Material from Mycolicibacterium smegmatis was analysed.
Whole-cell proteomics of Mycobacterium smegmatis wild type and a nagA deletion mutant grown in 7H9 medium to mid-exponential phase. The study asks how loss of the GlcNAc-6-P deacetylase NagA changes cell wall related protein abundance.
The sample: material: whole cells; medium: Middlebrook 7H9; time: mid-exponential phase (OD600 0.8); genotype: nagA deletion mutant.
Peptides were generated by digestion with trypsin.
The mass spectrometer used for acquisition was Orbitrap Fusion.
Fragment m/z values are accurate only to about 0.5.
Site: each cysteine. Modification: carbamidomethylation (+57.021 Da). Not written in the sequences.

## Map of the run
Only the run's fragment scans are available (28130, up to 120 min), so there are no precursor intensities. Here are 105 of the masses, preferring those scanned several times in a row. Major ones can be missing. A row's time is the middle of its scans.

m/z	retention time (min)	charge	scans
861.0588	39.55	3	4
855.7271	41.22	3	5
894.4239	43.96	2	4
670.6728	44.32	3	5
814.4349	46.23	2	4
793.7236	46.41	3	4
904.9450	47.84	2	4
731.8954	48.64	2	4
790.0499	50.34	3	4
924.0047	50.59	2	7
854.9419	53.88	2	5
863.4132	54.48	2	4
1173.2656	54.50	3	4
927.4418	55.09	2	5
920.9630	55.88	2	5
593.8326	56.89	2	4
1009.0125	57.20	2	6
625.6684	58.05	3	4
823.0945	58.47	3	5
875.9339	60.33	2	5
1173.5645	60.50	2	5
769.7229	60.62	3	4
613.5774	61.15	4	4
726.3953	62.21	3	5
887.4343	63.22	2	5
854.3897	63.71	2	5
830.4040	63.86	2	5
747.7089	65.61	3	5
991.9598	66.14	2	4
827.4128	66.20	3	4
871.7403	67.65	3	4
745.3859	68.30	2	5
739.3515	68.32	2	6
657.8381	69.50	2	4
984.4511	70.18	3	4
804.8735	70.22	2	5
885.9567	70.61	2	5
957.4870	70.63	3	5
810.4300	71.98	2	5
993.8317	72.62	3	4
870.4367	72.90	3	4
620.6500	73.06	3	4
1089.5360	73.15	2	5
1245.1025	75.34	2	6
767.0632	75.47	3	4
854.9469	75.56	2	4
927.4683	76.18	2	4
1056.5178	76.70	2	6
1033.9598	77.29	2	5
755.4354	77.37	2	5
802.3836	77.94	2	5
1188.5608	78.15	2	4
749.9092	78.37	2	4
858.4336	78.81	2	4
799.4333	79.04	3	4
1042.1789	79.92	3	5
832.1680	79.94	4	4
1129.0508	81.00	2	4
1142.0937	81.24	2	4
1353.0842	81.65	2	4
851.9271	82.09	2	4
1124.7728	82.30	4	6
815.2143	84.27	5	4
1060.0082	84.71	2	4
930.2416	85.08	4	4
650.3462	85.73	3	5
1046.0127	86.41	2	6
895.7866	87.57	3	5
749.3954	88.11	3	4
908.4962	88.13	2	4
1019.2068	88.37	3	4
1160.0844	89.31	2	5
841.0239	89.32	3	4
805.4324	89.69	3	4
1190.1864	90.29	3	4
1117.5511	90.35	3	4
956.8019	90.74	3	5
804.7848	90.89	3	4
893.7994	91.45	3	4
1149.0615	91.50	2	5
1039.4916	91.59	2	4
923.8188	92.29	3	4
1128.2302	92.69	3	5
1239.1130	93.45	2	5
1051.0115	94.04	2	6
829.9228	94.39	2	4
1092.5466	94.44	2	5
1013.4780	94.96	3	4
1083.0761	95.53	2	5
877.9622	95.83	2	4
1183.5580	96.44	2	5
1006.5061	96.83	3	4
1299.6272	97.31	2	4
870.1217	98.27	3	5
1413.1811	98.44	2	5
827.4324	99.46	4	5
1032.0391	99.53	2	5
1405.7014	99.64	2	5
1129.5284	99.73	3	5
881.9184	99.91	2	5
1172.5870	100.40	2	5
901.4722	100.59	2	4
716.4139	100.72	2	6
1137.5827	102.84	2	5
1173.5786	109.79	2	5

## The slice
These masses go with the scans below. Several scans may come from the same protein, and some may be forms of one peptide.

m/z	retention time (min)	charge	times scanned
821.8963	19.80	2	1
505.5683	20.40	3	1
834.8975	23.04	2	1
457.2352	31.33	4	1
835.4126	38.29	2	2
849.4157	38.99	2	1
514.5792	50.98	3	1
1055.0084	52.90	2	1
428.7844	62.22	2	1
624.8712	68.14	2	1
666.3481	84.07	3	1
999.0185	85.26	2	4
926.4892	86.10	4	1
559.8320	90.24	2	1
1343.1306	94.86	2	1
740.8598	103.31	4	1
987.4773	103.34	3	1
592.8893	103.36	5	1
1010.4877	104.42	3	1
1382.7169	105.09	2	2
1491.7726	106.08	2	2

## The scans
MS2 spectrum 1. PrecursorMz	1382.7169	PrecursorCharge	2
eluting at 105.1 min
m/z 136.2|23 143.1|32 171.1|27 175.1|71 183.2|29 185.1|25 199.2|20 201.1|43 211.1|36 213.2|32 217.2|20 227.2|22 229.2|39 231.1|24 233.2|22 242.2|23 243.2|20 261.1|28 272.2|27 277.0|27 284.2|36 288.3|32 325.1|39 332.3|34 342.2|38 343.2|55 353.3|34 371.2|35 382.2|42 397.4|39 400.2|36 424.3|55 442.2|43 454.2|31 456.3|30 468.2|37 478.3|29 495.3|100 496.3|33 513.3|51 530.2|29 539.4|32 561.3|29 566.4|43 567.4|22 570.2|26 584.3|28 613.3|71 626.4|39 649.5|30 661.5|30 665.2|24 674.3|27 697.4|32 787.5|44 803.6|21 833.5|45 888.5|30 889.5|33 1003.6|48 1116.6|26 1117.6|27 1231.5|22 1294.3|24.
Sequence: AAISLGLAPDLTGPNAADLDTLNAQWR (confidence 99%)
Protein: 2-succinyl-5-enolpyruvyl-6-hydroxy-3-cyclohexene-1-carboxylate synthase (menD, A0QRG5)
Assigned peaks:
m/z 175.1: y(1) +R
m/z 674.3: y(5)
m/z 787.5: y(6) +L
m/z 888.5: y(7) +T
m/z 1003.6: y(8) +D
m/z 1116.6: y(9) +L
m/z 1231.5: y(10) +D
m/z 143.1: b(2) +AA
m/z 343.2: b(4) +IS
m/z 456.3: b(5) +L
m/z 513.3: b(6) +G
m/z 626.4: b(7) +L
m/z 697.4: b(8) +A
m/z 1117.6: y(21)-H2O^2+
m/z 325.1: b(4)-H2O
m/z 495.3: b(6)-H2O
m/z 496.3: b(6)-H2O iso1

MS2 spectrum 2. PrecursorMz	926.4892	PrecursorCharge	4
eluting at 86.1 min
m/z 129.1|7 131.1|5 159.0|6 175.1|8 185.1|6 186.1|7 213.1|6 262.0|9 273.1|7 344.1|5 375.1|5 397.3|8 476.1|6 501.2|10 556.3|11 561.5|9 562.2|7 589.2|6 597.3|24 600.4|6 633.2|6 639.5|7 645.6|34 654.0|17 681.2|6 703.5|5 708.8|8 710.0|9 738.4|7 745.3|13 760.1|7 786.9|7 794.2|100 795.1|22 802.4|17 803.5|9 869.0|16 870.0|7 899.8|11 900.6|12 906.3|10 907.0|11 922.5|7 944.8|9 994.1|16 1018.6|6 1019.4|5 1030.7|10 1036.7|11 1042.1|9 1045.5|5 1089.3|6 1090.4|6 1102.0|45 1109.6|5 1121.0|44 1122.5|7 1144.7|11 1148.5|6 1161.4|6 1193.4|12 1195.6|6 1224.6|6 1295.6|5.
Sequence: SANAGPVQFDIPLREPLVPDPAEPAGGTIPPGRPGGR (confidence 99%)
Protein: 2-succinyl-5-enolpyruvyl-6-hydroxy-3-cyclohexene-1-carboxylate synthase (menD, A0QRG5)
Assigned peaks:
m/z 175.1: y(1) +R
m/z 397.3: y(8)^2+
m/z 561.5: y(12)^2+
m/z 645.6: y(14)^2+ +PA
m/z 710.0: y(15)^2+ +E
m/z 745.3: y(16)^2+ +A
m/z 794.2: y(17)^2+ +P
m/z 899.8: y(19)^2+ +PD
m/z 703.5: y(22)^3+ +PLV
m/z 1102.0: y(32)^3+
m/z 1121.0: y(33)^3+ +G
m/z 1144.7: y(34)^3+ +A
m/z 159.0: b(2) +SA
m/z 273.1: b(3) +N
m/z 344.1: b(4) +A
m/z 597.3: b(7) +GPV
m/z 131.1: a(2)
m/z 906.3: y(27)^3+ or y(9)
m/z 944.8: y(28)^3+ or b(18)-NH3^2+

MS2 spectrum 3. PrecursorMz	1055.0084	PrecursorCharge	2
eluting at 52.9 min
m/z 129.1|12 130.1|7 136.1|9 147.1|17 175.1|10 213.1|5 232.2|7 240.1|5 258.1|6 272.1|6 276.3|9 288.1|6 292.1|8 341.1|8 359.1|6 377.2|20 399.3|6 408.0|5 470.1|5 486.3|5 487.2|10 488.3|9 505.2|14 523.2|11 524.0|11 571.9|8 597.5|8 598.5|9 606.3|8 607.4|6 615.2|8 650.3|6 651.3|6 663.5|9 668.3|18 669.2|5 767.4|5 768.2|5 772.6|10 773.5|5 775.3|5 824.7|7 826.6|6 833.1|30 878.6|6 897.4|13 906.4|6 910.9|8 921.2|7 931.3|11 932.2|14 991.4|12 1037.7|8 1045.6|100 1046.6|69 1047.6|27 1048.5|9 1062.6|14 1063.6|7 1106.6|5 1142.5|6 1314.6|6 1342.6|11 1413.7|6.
Sequence: EEADVRNQAESLVYQTEK (confidence 99%)
Protein: Chaperone protein DnaK (dnaK, A0QQC8)
Assigned peaks:
m/z 147.1: y(1) +K
m/z 276.3: y(2) +E
m/z 377.2: y(3) +T
m/z 505.2: y(4) +Q
m/z 668.3: y(5) +Y
m/z 767.4: y(6) +V
m/z 833.1: y(14)^2+
m/z 1142.5: b(10)
m/z 571.9: b(10)^2+
m/z 615.2: b(11)^2+ +S
m/z 1342.6: b(12) +L
m/z 129.1: y(1)-H2O
m/z 258.1: y(2)-H2O
m/z 359.1: y(3)-H2O
m/z 487.2: y(4)-H2O
m/z 650.3: y(5)-H2O
m/z 1314.6: a(12)
m/z 1413.7: a(13)
m/z 1045.6: precursor-H2O^2+
m/z 136.1: immonium Y
m/z 669.2: y(5) iso1

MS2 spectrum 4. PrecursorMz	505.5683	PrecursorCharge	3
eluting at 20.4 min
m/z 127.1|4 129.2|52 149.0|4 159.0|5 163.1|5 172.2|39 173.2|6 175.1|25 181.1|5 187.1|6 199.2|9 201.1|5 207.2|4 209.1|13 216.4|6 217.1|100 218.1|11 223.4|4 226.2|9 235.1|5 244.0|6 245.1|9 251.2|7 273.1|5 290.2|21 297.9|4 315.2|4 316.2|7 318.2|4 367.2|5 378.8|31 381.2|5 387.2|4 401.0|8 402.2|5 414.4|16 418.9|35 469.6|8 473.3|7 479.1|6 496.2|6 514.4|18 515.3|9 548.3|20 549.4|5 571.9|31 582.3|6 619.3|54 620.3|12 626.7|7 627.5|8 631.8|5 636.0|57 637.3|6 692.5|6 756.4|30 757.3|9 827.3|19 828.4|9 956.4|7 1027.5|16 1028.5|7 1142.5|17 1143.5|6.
Sequence: MIKDAEAHAEEDR (confidence 99%)
Protein: Chaperone protein DnaK (dnaK, A0QQC8)
Assigned peaks:
m/z 175.1: y(1) +R
m/z 290.2: y(2) +D
m/z 548.3: y(4) +EE
m/z 619.3: y(5) +A
m/z 756.4: y(6) +H
m/z 378.8: y(6)^2+
m/z 827.3: y(7) +A
m/z 414.4: y(7)^2+
m/z 956.4: y(8) +E
m/z 1027.5: y(9) +A
m/z 514.4: y(9)^2+
m/z 1142.5: y(10) +D
m/z 571.9: y(10)^2+
m/z 636.0: y(11)^2+ +K
m/z 692.5: y(12)^2+ +I
m/z 245.1: b(2) +MI
m/z 187.1: b(3)^2+ +K
m/z 273.1: y(2)-NH3
m/z 217.1: a(2)
m/z 549.4: y(4) iso1
m/z 620.3: y(5) iso1
m/z 757.3: y(6) iso1
m/z 828.4: y(7) iso1
m/z 1028.5: y(9) iso1
m/z 1143.5: y(10) iso1

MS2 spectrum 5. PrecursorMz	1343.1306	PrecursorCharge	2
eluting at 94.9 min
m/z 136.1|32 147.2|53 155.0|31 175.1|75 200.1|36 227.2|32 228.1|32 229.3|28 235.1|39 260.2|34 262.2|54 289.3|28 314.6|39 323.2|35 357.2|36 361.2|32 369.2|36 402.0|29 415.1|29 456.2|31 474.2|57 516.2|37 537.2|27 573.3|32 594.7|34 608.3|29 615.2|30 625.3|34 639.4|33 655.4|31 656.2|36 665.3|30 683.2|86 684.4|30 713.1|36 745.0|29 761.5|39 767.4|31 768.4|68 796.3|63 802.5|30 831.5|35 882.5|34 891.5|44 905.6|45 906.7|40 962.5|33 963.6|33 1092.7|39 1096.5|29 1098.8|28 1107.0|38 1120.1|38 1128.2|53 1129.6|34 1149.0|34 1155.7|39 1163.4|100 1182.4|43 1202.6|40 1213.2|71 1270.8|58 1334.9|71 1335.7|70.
Sequence: ATSGDNHLGGDDWDDRIVTWLVDK (confidence 90%)
Protein: Chaperone protein DnaK (dnaK, A0QQC8)
Assigned peaks:
m/z 147.2: y(1) +K
m/z 262.2: y(2) +D
m/z 361.2: y(3) +V
m/z 474.2: y(4) +L
m/z 761.5: y(6) +TW
m/z 1129.6: y(9) +RIV
m/z 260.2: b(3) +ATS
m/z 683.2: b(7)
m/z 796.3: b(8) +L
m/z 155.0: b(2)-H2O
m/z 415.1: b(5)-NH3
m/z 665.3: b(7)-H2O
m/z 289.3: a(4)
m/z 684.4: b(7) iso1

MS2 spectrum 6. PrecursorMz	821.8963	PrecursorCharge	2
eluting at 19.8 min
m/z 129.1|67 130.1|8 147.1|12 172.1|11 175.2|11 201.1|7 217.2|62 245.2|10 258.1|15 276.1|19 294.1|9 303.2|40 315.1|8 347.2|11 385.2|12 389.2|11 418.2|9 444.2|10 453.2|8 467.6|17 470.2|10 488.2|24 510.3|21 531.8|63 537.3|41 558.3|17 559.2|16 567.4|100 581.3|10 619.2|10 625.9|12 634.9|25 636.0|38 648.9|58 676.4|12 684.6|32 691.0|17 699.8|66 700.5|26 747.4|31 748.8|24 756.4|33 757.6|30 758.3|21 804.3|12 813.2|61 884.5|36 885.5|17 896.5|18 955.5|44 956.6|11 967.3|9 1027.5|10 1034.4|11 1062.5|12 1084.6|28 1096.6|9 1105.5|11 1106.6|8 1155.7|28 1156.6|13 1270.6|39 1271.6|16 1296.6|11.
Relative to scan 4, this peptide measures about 128.09 Da heavier. Recurring here: that scan's b(2). Shifted by that mass: scan 4's y(1) to 303.2 (y(2) here), y(2) to 418.2 (y(3) here), y(4) to 676.4 (y(5) here), y(5) to 747.4 (y(6) here), y(6) to 884.5 (y(7) here).
Sequence: MIKDAEAHAEEDRK (confidence 99%)
Protein: Chaperone protein DnaK (dnaK, A0QQC8)
Assigned peaks:
m/z 147.1: y(1) +K
m/z 303.2: y(2) +R
m/z 418.2: y(3) +D
m/z 676.4: y(5) +EE
m/z 747.4: y(6) +A
m/z 884.5: y(7) +H
m/z 955.5: y(8) +A
m/z 1084.6: y(9) +E
m/z 1155.7: y(10) +A
m/z 1270.6: y(11) +D
m/z 636.0: y(11)^2+
m/z 699.8: y(12)^2+ +K
m/z 756.4: y(13)^2+ +I
m/z 245.2: b(2) +MI
m/z 488.2: b(4) +KD
m/z 896.5: b(8)
m/z 1096.6: b(10) +AE
m/z 129.1: y(1)-H2O
m/z 691.0: y(12)-H2O^2+
m/z 470.2: b(4)-H2O
m/z 217.2: a(2)
m/z 813.2: precursor-H2O^2+
m/z 885.5: y(7) iso1
m/z 956.6: y(8) iso1
m/z 1156.6: y(10) iso1
m/z 1271.6: y(11) iso1

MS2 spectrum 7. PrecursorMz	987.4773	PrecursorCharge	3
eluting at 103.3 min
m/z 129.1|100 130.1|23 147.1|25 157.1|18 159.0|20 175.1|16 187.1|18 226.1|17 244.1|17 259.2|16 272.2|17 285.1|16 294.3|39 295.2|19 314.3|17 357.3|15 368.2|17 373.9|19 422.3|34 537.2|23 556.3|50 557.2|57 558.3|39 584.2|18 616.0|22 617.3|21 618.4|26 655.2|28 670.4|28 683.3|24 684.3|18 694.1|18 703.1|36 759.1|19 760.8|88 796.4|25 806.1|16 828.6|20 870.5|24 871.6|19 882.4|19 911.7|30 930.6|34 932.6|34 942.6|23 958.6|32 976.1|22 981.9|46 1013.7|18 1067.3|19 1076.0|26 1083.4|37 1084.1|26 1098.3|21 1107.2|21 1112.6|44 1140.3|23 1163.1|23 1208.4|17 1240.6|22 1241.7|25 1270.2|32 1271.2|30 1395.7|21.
Compared with scan 5, the neutral mass is about 275.16 Da heavier. Shared peaks include scan 5's b(7), b(8) and y(1). Shifted by that mass: scan 5's y(2) to 537.2 (y(4) here).
Sequence: ATSGDNHLGGDDWDDRIVTWLVDKFK (confidence 90%)
Protein: Chaperone protein DnaK (dnaK, A0QQC8)
Assigned peaks:
m/z 147.1: y(1) +K
m/z 294.3: y(2) +F
m/z 422.3: y(3) +K
m/z 537.2: y(4) +D
m/z 703.1: y(11)^2+
m/z 1083.4: y(18)^2+
m/z 1208.4: y(20)^2+ +HL
m/z 806.1: y(20)^3+
m/z 930.6: y(24)^3+
m/z 683.3: b(7)
m/z 796.4: b(8) +L
m/z 1013.7: b(19)^2+
m/z 1163.1: b(21)^2+ +WL
m/z 1270.2: b(23)^2+ +VD
m/z 129.1: y(1)-H2O
m/z 618.4: y(5)-H2O
m/z 882.4: y(22)^3+ or a(10)
m/z 981.9: precursor-H2O^3+
m/z 159.0: immonium W

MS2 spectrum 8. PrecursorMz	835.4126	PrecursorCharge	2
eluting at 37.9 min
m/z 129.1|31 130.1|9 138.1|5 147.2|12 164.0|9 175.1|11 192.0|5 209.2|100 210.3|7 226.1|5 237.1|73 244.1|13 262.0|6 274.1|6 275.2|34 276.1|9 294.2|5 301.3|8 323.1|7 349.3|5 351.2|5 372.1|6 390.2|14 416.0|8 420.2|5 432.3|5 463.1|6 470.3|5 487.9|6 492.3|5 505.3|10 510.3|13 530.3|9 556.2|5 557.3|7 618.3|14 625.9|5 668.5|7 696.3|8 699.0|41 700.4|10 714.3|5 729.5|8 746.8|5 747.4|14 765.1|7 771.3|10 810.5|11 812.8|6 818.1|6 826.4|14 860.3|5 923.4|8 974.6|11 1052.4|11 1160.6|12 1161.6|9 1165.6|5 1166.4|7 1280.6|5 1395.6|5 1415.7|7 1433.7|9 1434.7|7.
Sequence: HVGTDWNIEIDDKK (confidence 99%)
Protein: Chaperone protein DnaK (dnaK, A0QQC8)
Assigned peaks:
m/z 147.2: y(1) +K
m/z 275.2: y(2) +K
m/z 390.2: y(3) +D
m/z 505.3: y(4) +D
m/z 618.3: y(5) +I
m/z 747.4: y(6) +E
m/z 974.6: y(8) +NI
m/z 487.9: y(8)^2+
m/z 1160.6: y(9) +W
m/z 1433.7: y(12) +GTD
m/z 237.1: b(2) +HV
m/z 294.2: b(3) +G
m/z 510.3: b(5) +TD
m/z 696.3: b(6) +W
m/z 810.5: b(7) +N
m/z 923.4: b(8) +I
m/z 1052.4: b(9) +E
m/z 1165.6: b(10) +I
m/z 1280.6: b(11) +D
m/z 1395.6: b(12) +D
m/z 129.1: y(1)-H2O
m/z 1415.7: y(12)-H2O
m/z 492.3: b(5)-H2O
m/z 209.2: a(2)
m/z 668.5: a(6)
m/z 826.4: precursor-H2O^2+
m/z 1161.6: y(9) iso1
m/z 1434.7: y(12) iso1

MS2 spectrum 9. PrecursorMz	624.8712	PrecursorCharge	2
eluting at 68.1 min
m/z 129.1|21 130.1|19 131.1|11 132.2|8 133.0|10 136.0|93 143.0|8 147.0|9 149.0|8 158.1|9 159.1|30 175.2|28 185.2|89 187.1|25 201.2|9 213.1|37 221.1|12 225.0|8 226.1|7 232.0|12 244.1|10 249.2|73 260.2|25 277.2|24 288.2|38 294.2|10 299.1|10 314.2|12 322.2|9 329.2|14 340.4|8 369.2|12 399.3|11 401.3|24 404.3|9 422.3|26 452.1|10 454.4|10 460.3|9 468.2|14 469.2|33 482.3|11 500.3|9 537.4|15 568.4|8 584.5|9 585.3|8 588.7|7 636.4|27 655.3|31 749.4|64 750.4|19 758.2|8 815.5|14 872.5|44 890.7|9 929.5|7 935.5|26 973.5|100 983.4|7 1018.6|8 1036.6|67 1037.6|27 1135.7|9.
Compared with scan 7, the neutral mass is about 1711.68 Da lighter. Recurring here: scan 7's y(1), y(2), y(3) and y(4).
Sequence: IVTWLVDKFK (confidence 99%)
Protein: Chaperone protein DnaK (dnaK, A0QQC8)
Assigned peaks:
m/z 147.0: y(1) +K
m/z 294.2: y(2) +F
m/z 422.3: y(3) +K
m/z 537.4: y(4) +D
m/z 636.4: y(5) +V
m/z 749.4: y(6) +L
m/z 935.5: y(7) +W
m/z 468.2: y(7)^2+
m/z 1036.6: y(8) +T
m/z 1135.7: y(9) +V
m/z 568.4: y(9)^2+
m/z 213.1: b(2) +IV
m/z 314.2: b(3) +T
m/z 500.3: b(4) +W
m/z 129.1: y(1)-H2O
m/z 277.2: y(2)-NH3
m/z 404.3: y(3)-H2O
m/z 1018.6: y(8)-H2O
m/z 482.3: b(4)-H2O
m/z 185.2: a(2)
m/z 159.1: immonium W
m/z 750.4: y(6) iso1
m/z 1037.6: y(8) iso1

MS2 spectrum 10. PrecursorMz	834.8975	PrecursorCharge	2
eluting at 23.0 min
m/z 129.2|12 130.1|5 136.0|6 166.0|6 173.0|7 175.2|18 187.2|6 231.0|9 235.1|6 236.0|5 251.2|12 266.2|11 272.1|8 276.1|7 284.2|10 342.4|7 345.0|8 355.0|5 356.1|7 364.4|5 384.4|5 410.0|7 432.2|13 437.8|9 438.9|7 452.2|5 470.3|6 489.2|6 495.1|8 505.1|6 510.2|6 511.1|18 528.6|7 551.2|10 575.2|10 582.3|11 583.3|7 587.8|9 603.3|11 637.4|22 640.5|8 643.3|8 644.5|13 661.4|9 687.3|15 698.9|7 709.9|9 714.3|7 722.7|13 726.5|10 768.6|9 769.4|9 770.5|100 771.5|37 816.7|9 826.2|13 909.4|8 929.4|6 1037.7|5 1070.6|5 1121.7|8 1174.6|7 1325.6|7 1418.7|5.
Sequence: LHDEHGAGGPVEWHK (confidence 99%)
Protein: Cob(I)alamin adenosyltransferase (cobO, A0QVL5)
Assigned peaks:
m/z 284.2: y(2) +HK
m/z 470.3: y(3) +W
m/z 909.4: y(8)
m/z 1037.7: y(10) +GA
m/z 1174.6: y(11) +H
m/z 587.8: y(11)^2+
m/z 1418.7: y(13) +DE
m/z 709.9: y(13)^2+
m/z 251.2: b(2) +LH
m/z 495.1: b(4) +DE
m/z 437.8: b(9)^2+
m/z 1070.6: b(11) +PV
m/z 129.2: y(1)-H2O
m/z 266.2: y(2)-H2O
m/z 452.2: y(3)-H2O
m/z 582.3: y(4)-NH3
m/z 661.4: a(6)
m/z 826.2: precursor-H2O^2+

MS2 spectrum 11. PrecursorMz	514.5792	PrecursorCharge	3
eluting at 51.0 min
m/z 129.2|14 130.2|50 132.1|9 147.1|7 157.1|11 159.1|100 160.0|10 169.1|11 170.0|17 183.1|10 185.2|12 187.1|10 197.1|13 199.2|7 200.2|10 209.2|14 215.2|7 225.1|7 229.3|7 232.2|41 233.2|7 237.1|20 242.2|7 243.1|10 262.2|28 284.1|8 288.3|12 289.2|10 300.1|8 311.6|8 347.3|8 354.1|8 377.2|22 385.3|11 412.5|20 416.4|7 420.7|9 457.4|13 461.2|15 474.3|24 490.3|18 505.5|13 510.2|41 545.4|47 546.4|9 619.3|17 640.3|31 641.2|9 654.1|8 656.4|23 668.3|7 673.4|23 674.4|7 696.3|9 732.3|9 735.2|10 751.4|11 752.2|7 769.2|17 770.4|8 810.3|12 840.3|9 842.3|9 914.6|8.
Relative to scan 8, the neutral mass is about 128.09 Da lighter. Shared peaks include scan 8's b(2), b(5), b(6), b(7) and y(1). Moved by the same mass: scan 8's y(3) to 262.2 (y(2) here), y(5) to 490.3 (y(4) here), y(6) to 619.3 (y(5) here).
Sequence: HVGTDWNIEIDDK (confidence 99%)
Protein: Chaperone protein DnaK (dnaK, A0QQC8)
Assigned peaks:
m/z 147.1: y(1) +K
m/z 262.2: y(2) +D
m/z 490.3: y(4) +ID
m/z 619.3: y(5) +E
m/z 732.3: y(6) +I
m/z 237.1: b(2) +HV
m/z 510.2: b(5) +GTD
m/z 696.3: b(6) +W
m/z 810.3: b(7) +N
m/z 209.2: a(2)
m/z 377.2: y(3) or b(4)-H2O
m/z 159.1: immonium W

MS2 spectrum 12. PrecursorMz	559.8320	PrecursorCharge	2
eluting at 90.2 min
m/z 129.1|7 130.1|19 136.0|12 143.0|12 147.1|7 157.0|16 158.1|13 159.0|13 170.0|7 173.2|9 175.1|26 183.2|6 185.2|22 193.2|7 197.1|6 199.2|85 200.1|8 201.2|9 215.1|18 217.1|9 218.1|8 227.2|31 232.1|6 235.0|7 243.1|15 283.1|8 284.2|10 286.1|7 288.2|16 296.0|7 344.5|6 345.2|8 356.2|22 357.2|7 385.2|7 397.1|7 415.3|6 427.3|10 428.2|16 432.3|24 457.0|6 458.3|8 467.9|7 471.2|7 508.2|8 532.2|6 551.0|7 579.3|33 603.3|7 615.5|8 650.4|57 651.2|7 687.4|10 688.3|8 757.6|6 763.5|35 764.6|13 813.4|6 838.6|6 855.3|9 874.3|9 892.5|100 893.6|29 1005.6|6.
Sequence: LIELAFSLGR (confidence 99%)
Protein: Acyl-[acyl-carrier-protein] dehydrogenase MbtN (mbtN, I7FZF6)
Assigned peaks:
m/z 175.1: y(1) +R
m/z 232.1: y(2) +G
m/z 345.2: y(3) +L
m/z 432.3: y(4) +S
m/z 579.3: y(5) +F
m/z 650.4: y(6) +A
m/z 763.5: y(7) +L
m/z 892.5: y(8) +E
m/z 1005.6: y(9) +I
m/z 227.2: b(2) +LI
m/z 356.2: b(3) +E
m/z 687.4: b(6) +LAF
m/z 157.0: y(1)-H2O
m/z 215.1: y(2)-NH3
m/z 415.3: y(4)-NH3
m/z 199.2: a(2)
m/z 551.0: precursor-H2O^2+
m/z 357.2: b(3) iso1
m/z 651.2: y(6) iso1
m/z 764.6: y(7) iso1
m/z 893.6: y(8) iso1

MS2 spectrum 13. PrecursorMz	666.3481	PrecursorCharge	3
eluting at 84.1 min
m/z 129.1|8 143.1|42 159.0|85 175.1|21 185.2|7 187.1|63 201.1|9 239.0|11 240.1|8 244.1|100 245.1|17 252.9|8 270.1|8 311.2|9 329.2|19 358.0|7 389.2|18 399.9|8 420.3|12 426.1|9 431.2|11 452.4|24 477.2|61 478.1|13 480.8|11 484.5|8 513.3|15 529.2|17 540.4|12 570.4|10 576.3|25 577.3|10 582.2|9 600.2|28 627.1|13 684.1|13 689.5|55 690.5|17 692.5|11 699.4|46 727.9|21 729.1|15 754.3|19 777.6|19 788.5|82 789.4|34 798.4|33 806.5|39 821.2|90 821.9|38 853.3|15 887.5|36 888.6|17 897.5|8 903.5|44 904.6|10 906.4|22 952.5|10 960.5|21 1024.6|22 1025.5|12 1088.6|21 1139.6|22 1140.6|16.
Sequence: DAGISVSDIDHVVLVGGSTR (confidence 99%)
Protein: Chaperone protein DnaK (dnaK, A0QQC8)
Assigned peaks:
m/z 175.1: y(1) +R
m/z 420.3: y(4) +GST
m/z 477.2: y(5) +G
m/z 576.3: y(6) +V
m/z 689.5: y(7) +L
m/z 788.5: y(8) +V
m/z 887.5: y(9) +V
m/z 1024.6: y(10) +H
m/z 1139.6: y(11) +D
m/z 570.4: y(11)^2+
m/z 627.1: y(12)^2+ +I
m/z 727.9: y(14)^2+ +SD
m/z 777.6: y(15)^2+ +V
m/z 821.2: y(16)^2+ +S
m/z 906.4: y(18)^2+ +GI
m/z 187.1: b(2) +DA
m/z 244.1: b(3) +G
m/z 159.0: a(2)
m/z 329.2: a(4)
m/z 478.1: y(5) iso1
m/z 577.3: y(6) iso1
m/z 690.5: y(7) iso1
m/z 888.6: y(9) iso1
m/z 1025.5: y(10) iso1
m/z 1140.6: y(11) iso1

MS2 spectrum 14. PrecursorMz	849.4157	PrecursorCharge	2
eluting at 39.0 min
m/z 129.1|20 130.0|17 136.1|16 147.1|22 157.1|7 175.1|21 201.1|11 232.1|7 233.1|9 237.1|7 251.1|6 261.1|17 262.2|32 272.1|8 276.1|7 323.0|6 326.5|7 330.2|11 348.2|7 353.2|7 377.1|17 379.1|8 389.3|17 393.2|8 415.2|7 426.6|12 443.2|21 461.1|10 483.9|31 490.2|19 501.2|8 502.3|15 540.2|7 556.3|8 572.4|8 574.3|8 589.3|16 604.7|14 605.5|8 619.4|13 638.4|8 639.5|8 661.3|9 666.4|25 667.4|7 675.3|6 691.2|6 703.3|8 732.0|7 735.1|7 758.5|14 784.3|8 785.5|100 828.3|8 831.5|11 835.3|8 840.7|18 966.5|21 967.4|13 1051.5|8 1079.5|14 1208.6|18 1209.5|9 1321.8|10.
Against scan 11, the neutral mass is about 156.10 Da heavier. The peaks in common include scan 11's y(1), y(2), y(4) and y(5). Shifted by that mass: that scan's b(2) to 393.2 (b(3) here), b(5) to 666.4 (b(6) here), b(7) to 966.5 (b(8) here).
Sequence: RHVGTDWNIEIDDK (confidence 99%)
Protein: Chaperone protein DnaK (dnaK, A0QQC8)
Assigned peaks:
m/z 147.1: y(1) +K
m/z 262.2: y(2) +D
m/z 377.1: y(3) +D
m/z 490.2: y(4) +I
m/z 619.4: y(5) +E
m/z 574.3: y(9)^2+
m/z 393.2: b(3) +RHV
m/z 666.4: b(6) +GTD
m/z 966.5: b(8) +WN
m/z 483.9: b(8)^2+
m/z 1079.5: b(9) +I
m/z 1208.6: b(10) +E
m/z 1321.8: b(11) +I
m/z 661.3: b(11)^2+
m/z 276.1: b(2)-H2O
m/z 835.3: b(7)-NH3
m/z 638.4: a(6)
m/z 1051.5: a(9)
m/z 129.1: a(1) or y(1)-H2O
m/z 840.7: precursor-H2O^2+
m/z 667.4: b(6) iso1
m/z 967.4: b(8) iso1
m/z 1209.5: b(10) iso1

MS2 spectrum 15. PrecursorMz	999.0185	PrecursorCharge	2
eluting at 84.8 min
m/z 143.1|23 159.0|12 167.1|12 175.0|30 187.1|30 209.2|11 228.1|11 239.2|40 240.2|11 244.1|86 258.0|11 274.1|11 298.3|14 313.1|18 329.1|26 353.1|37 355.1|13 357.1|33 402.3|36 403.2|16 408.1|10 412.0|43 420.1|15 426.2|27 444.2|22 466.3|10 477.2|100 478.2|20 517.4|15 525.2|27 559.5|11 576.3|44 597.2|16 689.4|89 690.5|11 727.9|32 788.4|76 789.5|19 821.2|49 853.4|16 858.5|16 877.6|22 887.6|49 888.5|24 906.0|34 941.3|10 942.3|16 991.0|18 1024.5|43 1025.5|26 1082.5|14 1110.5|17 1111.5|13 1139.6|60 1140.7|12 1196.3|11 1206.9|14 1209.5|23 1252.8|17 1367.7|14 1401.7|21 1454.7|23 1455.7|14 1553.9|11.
The same neutral mass as scan 13, in a different charge state. Recurring here: that scan's y(7), y(8), y(9), y(10), y(11), y(14)^2+, y(16)^2+ and y(18)^2+.
Sequence: DAGISVSDIDHVVLVGGSTR (confidence 99%)
Protein: Chaperone protein DnaK (dnaK, A0QQC8)
Assigned peaks:
m/z 175.0: y(1) +R
m/z 420.1: y(4) +GST
m/z 477.2: y(5) +G
m/z 576.3: y(6) +V
m/z 689.4: y(7) +L
m/z 788.4: y(8) +V
m/z 887.6: y(9) +V
m/z 1024.5: y(10) +H
m/z 1139.6: y(11) +D
m/z 1252.8: y(12) +I
m/z 1367.7: y(13) +D
m/z 1454.7: y(14) +S
m/z 727.9: y(14)^2+
m/z 1553.9: y(15) +V
m/z 821.2: y(16)^2+ +S
m/z 877.6: y(17)^2+ +I
m/z 906.0: y(18)^2+ +G
m/z 187.1: b(2) +DA
m/z 244.1: b(3) +G
m/z 357.1: b(4) +I
m/z 444.2: b(5) +S
m/z 858.5: b(9)
m/z 1110.5: b(11) +DH
m/z 1209.5: b(12) +V
m/z 426.2: b(5)-H2O
m/z 525.2: b(6)-H2O
m/z 159.0: a(2)
m/z 329.1: a(4)
m/z 1082.5: a(11)
m/z 478.2: y(5) iso1
m/z 690.5: y(7) iso1
m/z 789.5: y(8) iso1
m/z 888.5: y(9) iso1
m/z 1025.5: y(10) iso1
m/z 1111.5: b(11) iso1
m/z 1140.7: y(11) iso1
m/z 1455.7: y(14) iso1

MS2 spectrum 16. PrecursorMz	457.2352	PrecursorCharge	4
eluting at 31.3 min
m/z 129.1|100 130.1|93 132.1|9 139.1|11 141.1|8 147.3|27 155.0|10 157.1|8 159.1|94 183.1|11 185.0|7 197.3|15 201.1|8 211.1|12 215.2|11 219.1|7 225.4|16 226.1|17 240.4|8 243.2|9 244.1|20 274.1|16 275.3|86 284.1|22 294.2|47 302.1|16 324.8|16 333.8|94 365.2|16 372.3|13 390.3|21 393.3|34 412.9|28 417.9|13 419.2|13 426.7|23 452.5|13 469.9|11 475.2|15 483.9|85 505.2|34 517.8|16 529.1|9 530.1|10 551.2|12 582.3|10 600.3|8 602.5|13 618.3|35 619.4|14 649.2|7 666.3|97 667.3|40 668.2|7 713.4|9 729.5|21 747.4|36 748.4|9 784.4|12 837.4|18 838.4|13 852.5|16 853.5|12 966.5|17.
Compared with scan 14, this peptide measures about 128.09 Da heavier. Shared peaks include scan 14's b(3), b(6), b(8) and b(8)^2+. Moved by the same mass: scan 14's y(1) to 275.3 (y(2) here), y(2) to 390.3 (y(3) here), y(3) to 505.2 (y(4) here), y(4) to 618.3 (y(5) here), y(5) to 747.4 (y(6) here).
Sequence: RHVGTDWNIEIDDKK (confidence 99%)
Protein: Chaperone protein DnaK (dnaK, A0QQC8)
Assigned peaks:
m/z 275.3: y(2) +KK
m/z 390.3: y(3) +D
m/z 505.2: y(4) +D
m/z 618.3: y(5) +I
m/z 747.4: y(6) +E
m/z 294.2: b(2) +RH
m/z 393.3: b(3) +V
m/z 197.3: b(3)^2+
m/z 551.2: b(5) +GT
m/z 666.3: b(6) +D
m/z 333.8: b(6)^2+
m/z 852.5: b(7) +W
m/z 426.7: b(7)^2+
m/z 966.5: b(8) +N
m/z 483.9: b(8)^2+
m/z 372.3: y(3)-H2O
m/z 649.2: b(6)-NH3
m/z 417.9: b(7)-H2O^2+
m/z 365.2: a(3)
m/z 129.1: a(1) or y(1)-H2O
m/z 159.1: immonium W
m/z 619.4: y(5) iso1
m/z 667.3: b(6) iso1
m/z 748.4: y(6) iso1

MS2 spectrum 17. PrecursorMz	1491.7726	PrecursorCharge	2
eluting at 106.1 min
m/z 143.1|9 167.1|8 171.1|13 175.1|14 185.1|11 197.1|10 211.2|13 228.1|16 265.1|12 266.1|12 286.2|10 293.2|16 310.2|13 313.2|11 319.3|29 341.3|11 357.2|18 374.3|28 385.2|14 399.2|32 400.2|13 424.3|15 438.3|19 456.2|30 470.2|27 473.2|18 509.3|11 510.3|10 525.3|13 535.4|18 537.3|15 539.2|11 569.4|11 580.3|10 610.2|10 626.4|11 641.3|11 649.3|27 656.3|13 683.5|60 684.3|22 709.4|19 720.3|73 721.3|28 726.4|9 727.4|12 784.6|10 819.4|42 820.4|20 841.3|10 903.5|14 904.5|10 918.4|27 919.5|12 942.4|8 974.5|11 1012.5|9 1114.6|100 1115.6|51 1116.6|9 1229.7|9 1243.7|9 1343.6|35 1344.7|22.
Sequence: AVGIDLGTTNSVVAVLEGGDPVVVANSEGSR (confidence 99%)
Protein: Chaperone protein DnaK (dnaK, A0QQC8)
Assigned peaks:
m/z 175.1: y(1) +R
m/z 319.3: y(3) +GS
m/z 535.4: y(5) +SE
m/z 649.3: y(6) +N
m/z 720.3: y(7) +A
m/z 819.4: y(8) +V
m/z 918.4: y(9) +V
m/z 1114.6: y(11) +PV
m/z 1229.7: y(12) +D
m/z 1343.6: y(14) +GG
m/z 171.1: b(2) +AV
m/z 228.1: b(3) +G
m/z 341.3: b(4) +I
m/z 456.2: b(5) +D
m/z 569.4: b(6) +L
m/z 626.4: b(7) +G
m/z 727.4: b(8) +T
m/z 942.4: b(10) +TN
m/z 438.3: b(5)-H2O
m/z 709.4: b(8)-H2O
m/z 1012.5: b(11)-NH3
m/z 143.1: a(2)
m/z 313.2: a(4)
m/z 721.3: y(7) iso1
m/z 820.4: y(8) iso1
m/z 919.5: y(9) iso1
m/z 1115.6: y(11) iso1
m/z 1344.7: y(14) iso1

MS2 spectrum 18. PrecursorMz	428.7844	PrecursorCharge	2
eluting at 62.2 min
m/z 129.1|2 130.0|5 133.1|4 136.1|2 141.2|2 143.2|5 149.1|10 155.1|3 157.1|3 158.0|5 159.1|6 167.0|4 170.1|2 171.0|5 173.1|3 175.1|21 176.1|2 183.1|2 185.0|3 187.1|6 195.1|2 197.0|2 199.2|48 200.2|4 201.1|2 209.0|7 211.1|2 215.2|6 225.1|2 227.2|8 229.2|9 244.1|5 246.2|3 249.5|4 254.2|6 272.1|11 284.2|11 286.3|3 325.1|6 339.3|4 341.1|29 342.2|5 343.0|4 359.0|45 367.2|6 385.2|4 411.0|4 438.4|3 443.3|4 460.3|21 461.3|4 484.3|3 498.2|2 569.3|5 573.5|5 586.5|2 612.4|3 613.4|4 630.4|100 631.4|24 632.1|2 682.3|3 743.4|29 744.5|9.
Sequence: ILGITLAR (confidence 99%)
Protein: Acyl-[acyl-carrier-protein] dehydrogenase MbtN (mbtN, I7FZF6)
Assigned peaks:
m/z 175.1: y(1) +R
m/z 246.2: y(2) +A
m/z 460.3: y(4) +TL
m/z 573.5: y(5) +I
m/z 630.4: y(6) +G
m/z 743.4: y(7) +L
m/z 227.2: b(2) +IL
m/z 284.2: b(3) +G
m/z 498.2: b(5) +IT
m/z 157.1: y(1)-H2O
m/z 229.2: y(2)-NH3
m/z 443.3: y(4)-NH3
m/z 612.4: y(6)-H2O
m/z 613.4: y(6)-NH3
m/z 199.2: a(2)
m/z 461.3: y(4) iso1
m/z 631.4: y(6) iso1
m/z 744.5: y(7) iso1

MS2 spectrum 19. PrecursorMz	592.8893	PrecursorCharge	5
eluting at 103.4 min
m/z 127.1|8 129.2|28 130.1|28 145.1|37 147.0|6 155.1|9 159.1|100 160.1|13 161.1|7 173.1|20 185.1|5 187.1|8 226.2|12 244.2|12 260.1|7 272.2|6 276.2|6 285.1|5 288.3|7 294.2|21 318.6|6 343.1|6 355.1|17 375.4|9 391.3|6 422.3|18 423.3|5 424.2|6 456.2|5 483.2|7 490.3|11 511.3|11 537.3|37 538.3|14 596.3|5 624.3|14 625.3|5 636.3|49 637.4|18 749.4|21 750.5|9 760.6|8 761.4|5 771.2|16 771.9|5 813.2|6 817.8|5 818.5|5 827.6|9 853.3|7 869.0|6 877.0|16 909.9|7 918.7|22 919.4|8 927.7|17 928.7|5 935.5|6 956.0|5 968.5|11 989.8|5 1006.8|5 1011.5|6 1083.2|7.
The same neutral mass as scan 7, in a different charge state and at about the same time. Shared peaks include that scan's y(1), y(2), y(3), y(4) and y(18)^2+.
Sequence: ATSGDNHLGGDDWDDRIVTWLVDKFK (confidence 99%)
Protein: Chaperone protein DnaK (dnaK, A0QQC8)
Assigned peaks:
m/z 147.0: y(1) +K
m/z 294.2: y(2) +F
m/z 422.3: y(3) +K
m/z 537.3: y(4) +D
m/z 636.3: y(5) +V
m/z 318.6: y(5)^2+
m/z 749.4: y(6) +L
m/z 375.4: y(6)^2+
m/z 935.5: y(7) +W
m/z 760.6: y(12)^2+
m/z 968.5: y(15)^2+ +DWD
m/z 1083.2: y(18)^2+ +GGD
m/z 173.1: b(2) +AT
m/z 260.1: b(3) +S
m/z 853.3: b(9)
m/z 130.1: y(1)-NH3
m/z 276.2: y(2)-H2O
m/z 155.1: b(2)-H2O
m/z 145.1: a(2)
m/z 159.1: immonium W
m/z 423.3: y(3) iso1
m/z 538.3: y(4) iso1
m/z 637.4: y(5) iso1
m/z 750.5: y(6) iso1

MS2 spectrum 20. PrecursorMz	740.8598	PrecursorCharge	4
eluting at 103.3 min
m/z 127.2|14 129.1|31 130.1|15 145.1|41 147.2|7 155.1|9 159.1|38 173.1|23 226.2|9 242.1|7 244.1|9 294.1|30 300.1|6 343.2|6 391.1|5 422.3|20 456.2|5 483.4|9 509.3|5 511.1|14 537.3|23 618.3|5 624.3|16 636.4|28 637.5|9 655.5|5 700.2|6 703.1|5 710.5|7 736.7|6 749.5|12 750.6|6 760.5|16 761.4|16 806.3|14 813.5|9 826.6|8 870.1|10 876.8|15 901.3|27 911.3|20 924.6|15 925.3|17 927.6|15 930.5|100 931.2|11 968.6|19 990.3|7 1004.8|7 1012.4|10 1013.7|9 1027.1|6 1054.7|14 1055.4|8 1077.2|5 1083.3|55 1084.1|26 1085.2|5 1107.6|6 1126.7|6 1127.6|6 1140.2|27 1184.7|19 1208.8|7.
Same neutral mass as scan 7, at another charge and at about the same time. The peaks in common include scan 7's b(19)^2+, y(1), y(2), y(3), y(4), y(18)^2+ and y(24)^3+.
Sequence: ATSGDNHLGGDDWDDRIVTWLVDKFK (confidence 99%)
Protein: Chaperone protein DnaK (dnaK, A0QQC8)
Assigned peaks:
m/z 147.2: y(1) +K
m/z 294.1: y(2) +F
m/z 422.3: y(3) +K
m/z 537.3: y(4) +D
m/z 636.4: y(5) +V
m/z 749.5: y(6) +L
m/z 911.3: y(14)^2+
m/z 968.6: y(15)^2+ +D
m/z 1054.7: y(17)^2+ +GD
m/z 1083.3: y(18)^2+ +G
m/z 901.3: y(23)^3+
m/z 930.5: y(24)^3+ +S
m/z 173.1: b(2) +AT
m/z 1013.7: b(19)^2+
m/z 129.1: y(1)-H2O
m/z 618.3: y(5)-H2O
m/z 155.1: b(2)-H2O
m/z 242.1: b(3)-H2O
m/z 145.1: a(2)
m/z 736.7: precursor-H2O^4+
m/z 159.1: immonium W
m/z 637.5: y(5) iso1
m/z 750.6: y(6) iso1

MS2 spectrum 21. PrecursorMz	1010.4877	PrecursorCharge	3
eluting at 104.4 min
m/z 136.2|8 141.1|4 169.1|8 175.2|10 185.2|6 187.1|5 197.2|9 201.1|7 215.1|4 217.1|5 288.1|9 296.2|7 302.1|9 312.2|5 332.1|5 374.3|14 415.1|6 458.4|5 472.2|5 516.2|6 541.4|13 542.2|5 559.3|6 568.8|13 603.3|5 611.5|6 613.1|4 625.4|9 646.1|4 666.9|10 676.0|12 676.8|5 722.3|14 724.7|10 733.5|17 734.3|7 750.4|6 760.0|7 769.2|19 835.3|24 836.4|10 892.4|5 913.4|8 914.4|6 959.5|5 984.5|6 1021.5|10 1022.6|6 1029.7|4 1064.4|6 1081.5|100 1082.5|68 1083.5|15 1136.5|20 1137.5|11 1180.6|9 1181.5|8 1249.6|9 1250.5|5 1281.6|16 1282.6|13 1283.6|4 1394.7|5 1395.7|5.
Sequence: RDAESYLGEDITDAVITVPAYFNDAQR (confidence 99%)
Protein: Chaperone protein DnaK (dnaK, A0QQC8)
Assigned peaks:
m/z 175.2: y(1) +R
m/z 374.3: y(3) +AQ
m/z 603.3: y(5) +ND
m/z 302.1: y(5)^2+
m/z 750.4: y(6) +F
m/z 913.4: y(7) +Y
m/z 984.5: y(8) +A
m/z 1081.5: y(9) +P
m/z 1180.6: y(10) +V
m/z 1281.6: y(11) +T
m/z 1394.7: y(12) +I
m/z 559.3: b(5)
m/z 722.3: b(6) +Y
m/z 835.3: b(7) +L
m/z 892.4: b(8) +G
m/z 1021.5: b(9) +E
m/z 1136.5: b(10) +D
m/z 568.8: b(10)^2+
m/z 1249.6: b(11) +I
m/z 625.4: b(11)^2+
m/z 676.0: b(12)^2+ +T
m/z 733.5: b(13)^2+ +D
m/z 769.2: b(14)^2+ +A
m/z 1064.4: y(9)-NH3
m/z 760.0: b(14)-H2O^2+
m/z 541.4: y(9)^2+ or b(5)-H2O
m/z 724.7: b(13)-H2O^2+ or b(13)-NH3^2+
m/z 136.2: immonium Y
m/z 836.4: b(7) iso1
m/z 914.4: y(7) iso1
m/z 1022.6: b(9) iso1
m/z 1082.5: y(9) iso1
m/z 1137.5: b(10) iso1
m/z 1181.5: y(10) iso1
m/z 1250.5: b(11) iso1
m/z 1282.6: y(11) iso1
m/z 1395.7: y(12) iso1

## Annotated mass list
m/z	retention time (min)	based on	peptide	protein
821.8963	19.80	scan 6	MIKDAEAHAEEDRK	dnaK
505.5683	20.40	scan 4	MIKDAEAHAEEDR	dnaK
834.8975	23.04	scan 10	LHDEHGAGGPVEWHK	cobO
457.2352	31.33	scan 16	RHVGTDWNIEIDDKK	dnaK
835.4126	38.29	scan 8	HVGTDWNIEIDDKK	dnaK
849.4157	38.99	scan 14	RHVGTDWNIEIDDK	dnaK
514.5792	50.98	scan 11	HVGTDWNIEIDDK	dnaK
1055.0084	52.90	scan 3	EEADVRNQAESLVYQTEK	dnaK
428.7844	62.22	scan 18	ILGITLAR	mbtN
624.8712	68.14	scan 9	IVTWLVDKFK	dnaK
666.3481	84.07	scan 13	DAGISVSDIDHVVLVGGSTR	dnaK
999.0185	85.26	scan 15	DAGISVSDIDHVVLVGGSTR	dnaK
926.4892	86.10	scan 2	SANAGPVQFDIPLREPLVPDPAEPAGGTIPPGRPGGR	menD
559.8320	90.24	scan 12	LIELAFSLGR	mbtN
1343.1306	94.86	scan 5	ATSGDNHLGGDDWDDRIVTWLVDK	dnaK
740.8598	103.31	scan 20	ATSGDNHLGGDDWDDRIVTWLVDKFK	dnaK
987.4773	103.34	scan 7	ATSGDNHLGGDDWDDRIVTWLVDKFK	dnaK
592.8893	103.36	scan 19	ATSGDNHLGGDDWDDRIVTWLVDKFK	dnaK
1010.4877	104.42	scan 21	RDAESYLGEDITDAVITVPAYFNDAQR	dnaK
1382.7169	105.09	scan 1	AAISLGLAPDLTGPNAADLDTLNAQWR	menD
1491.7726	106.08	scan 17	AVGIDLGTTNSVVAVLEGGDPVVVANSEGSR	dnaK

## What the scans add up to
- Scans 1 and 2: 2 peptides of 2-succinyl-5-enolpyruvyl-6-hydroxy-3-cyclohexene-1-carboxylate synthase (menD, A0QRG5). These scans cover residues 132-158 and 173-209 of its 546 residues.
- Scans 3, 4, 5, 6, 7, 8, 9, 11, 13, 14, 15, 16, 17, 19, 20 and 21: 13 peptides of Chaperone protein DnaK (dnaK, A0QQC8). These scans cover residues 4-34, 71-85, 101-127, 192-217, 299-318, 489-502 and 505-522 of its 622 residues.
- Scans 12 and 18: 2 peptides of Acyl-[acyl-carrier-protein] dehydrogenase MbtN (mbtN, I7FZF6). These scans cover residues 72-81 and 260-267 of its 394 residues.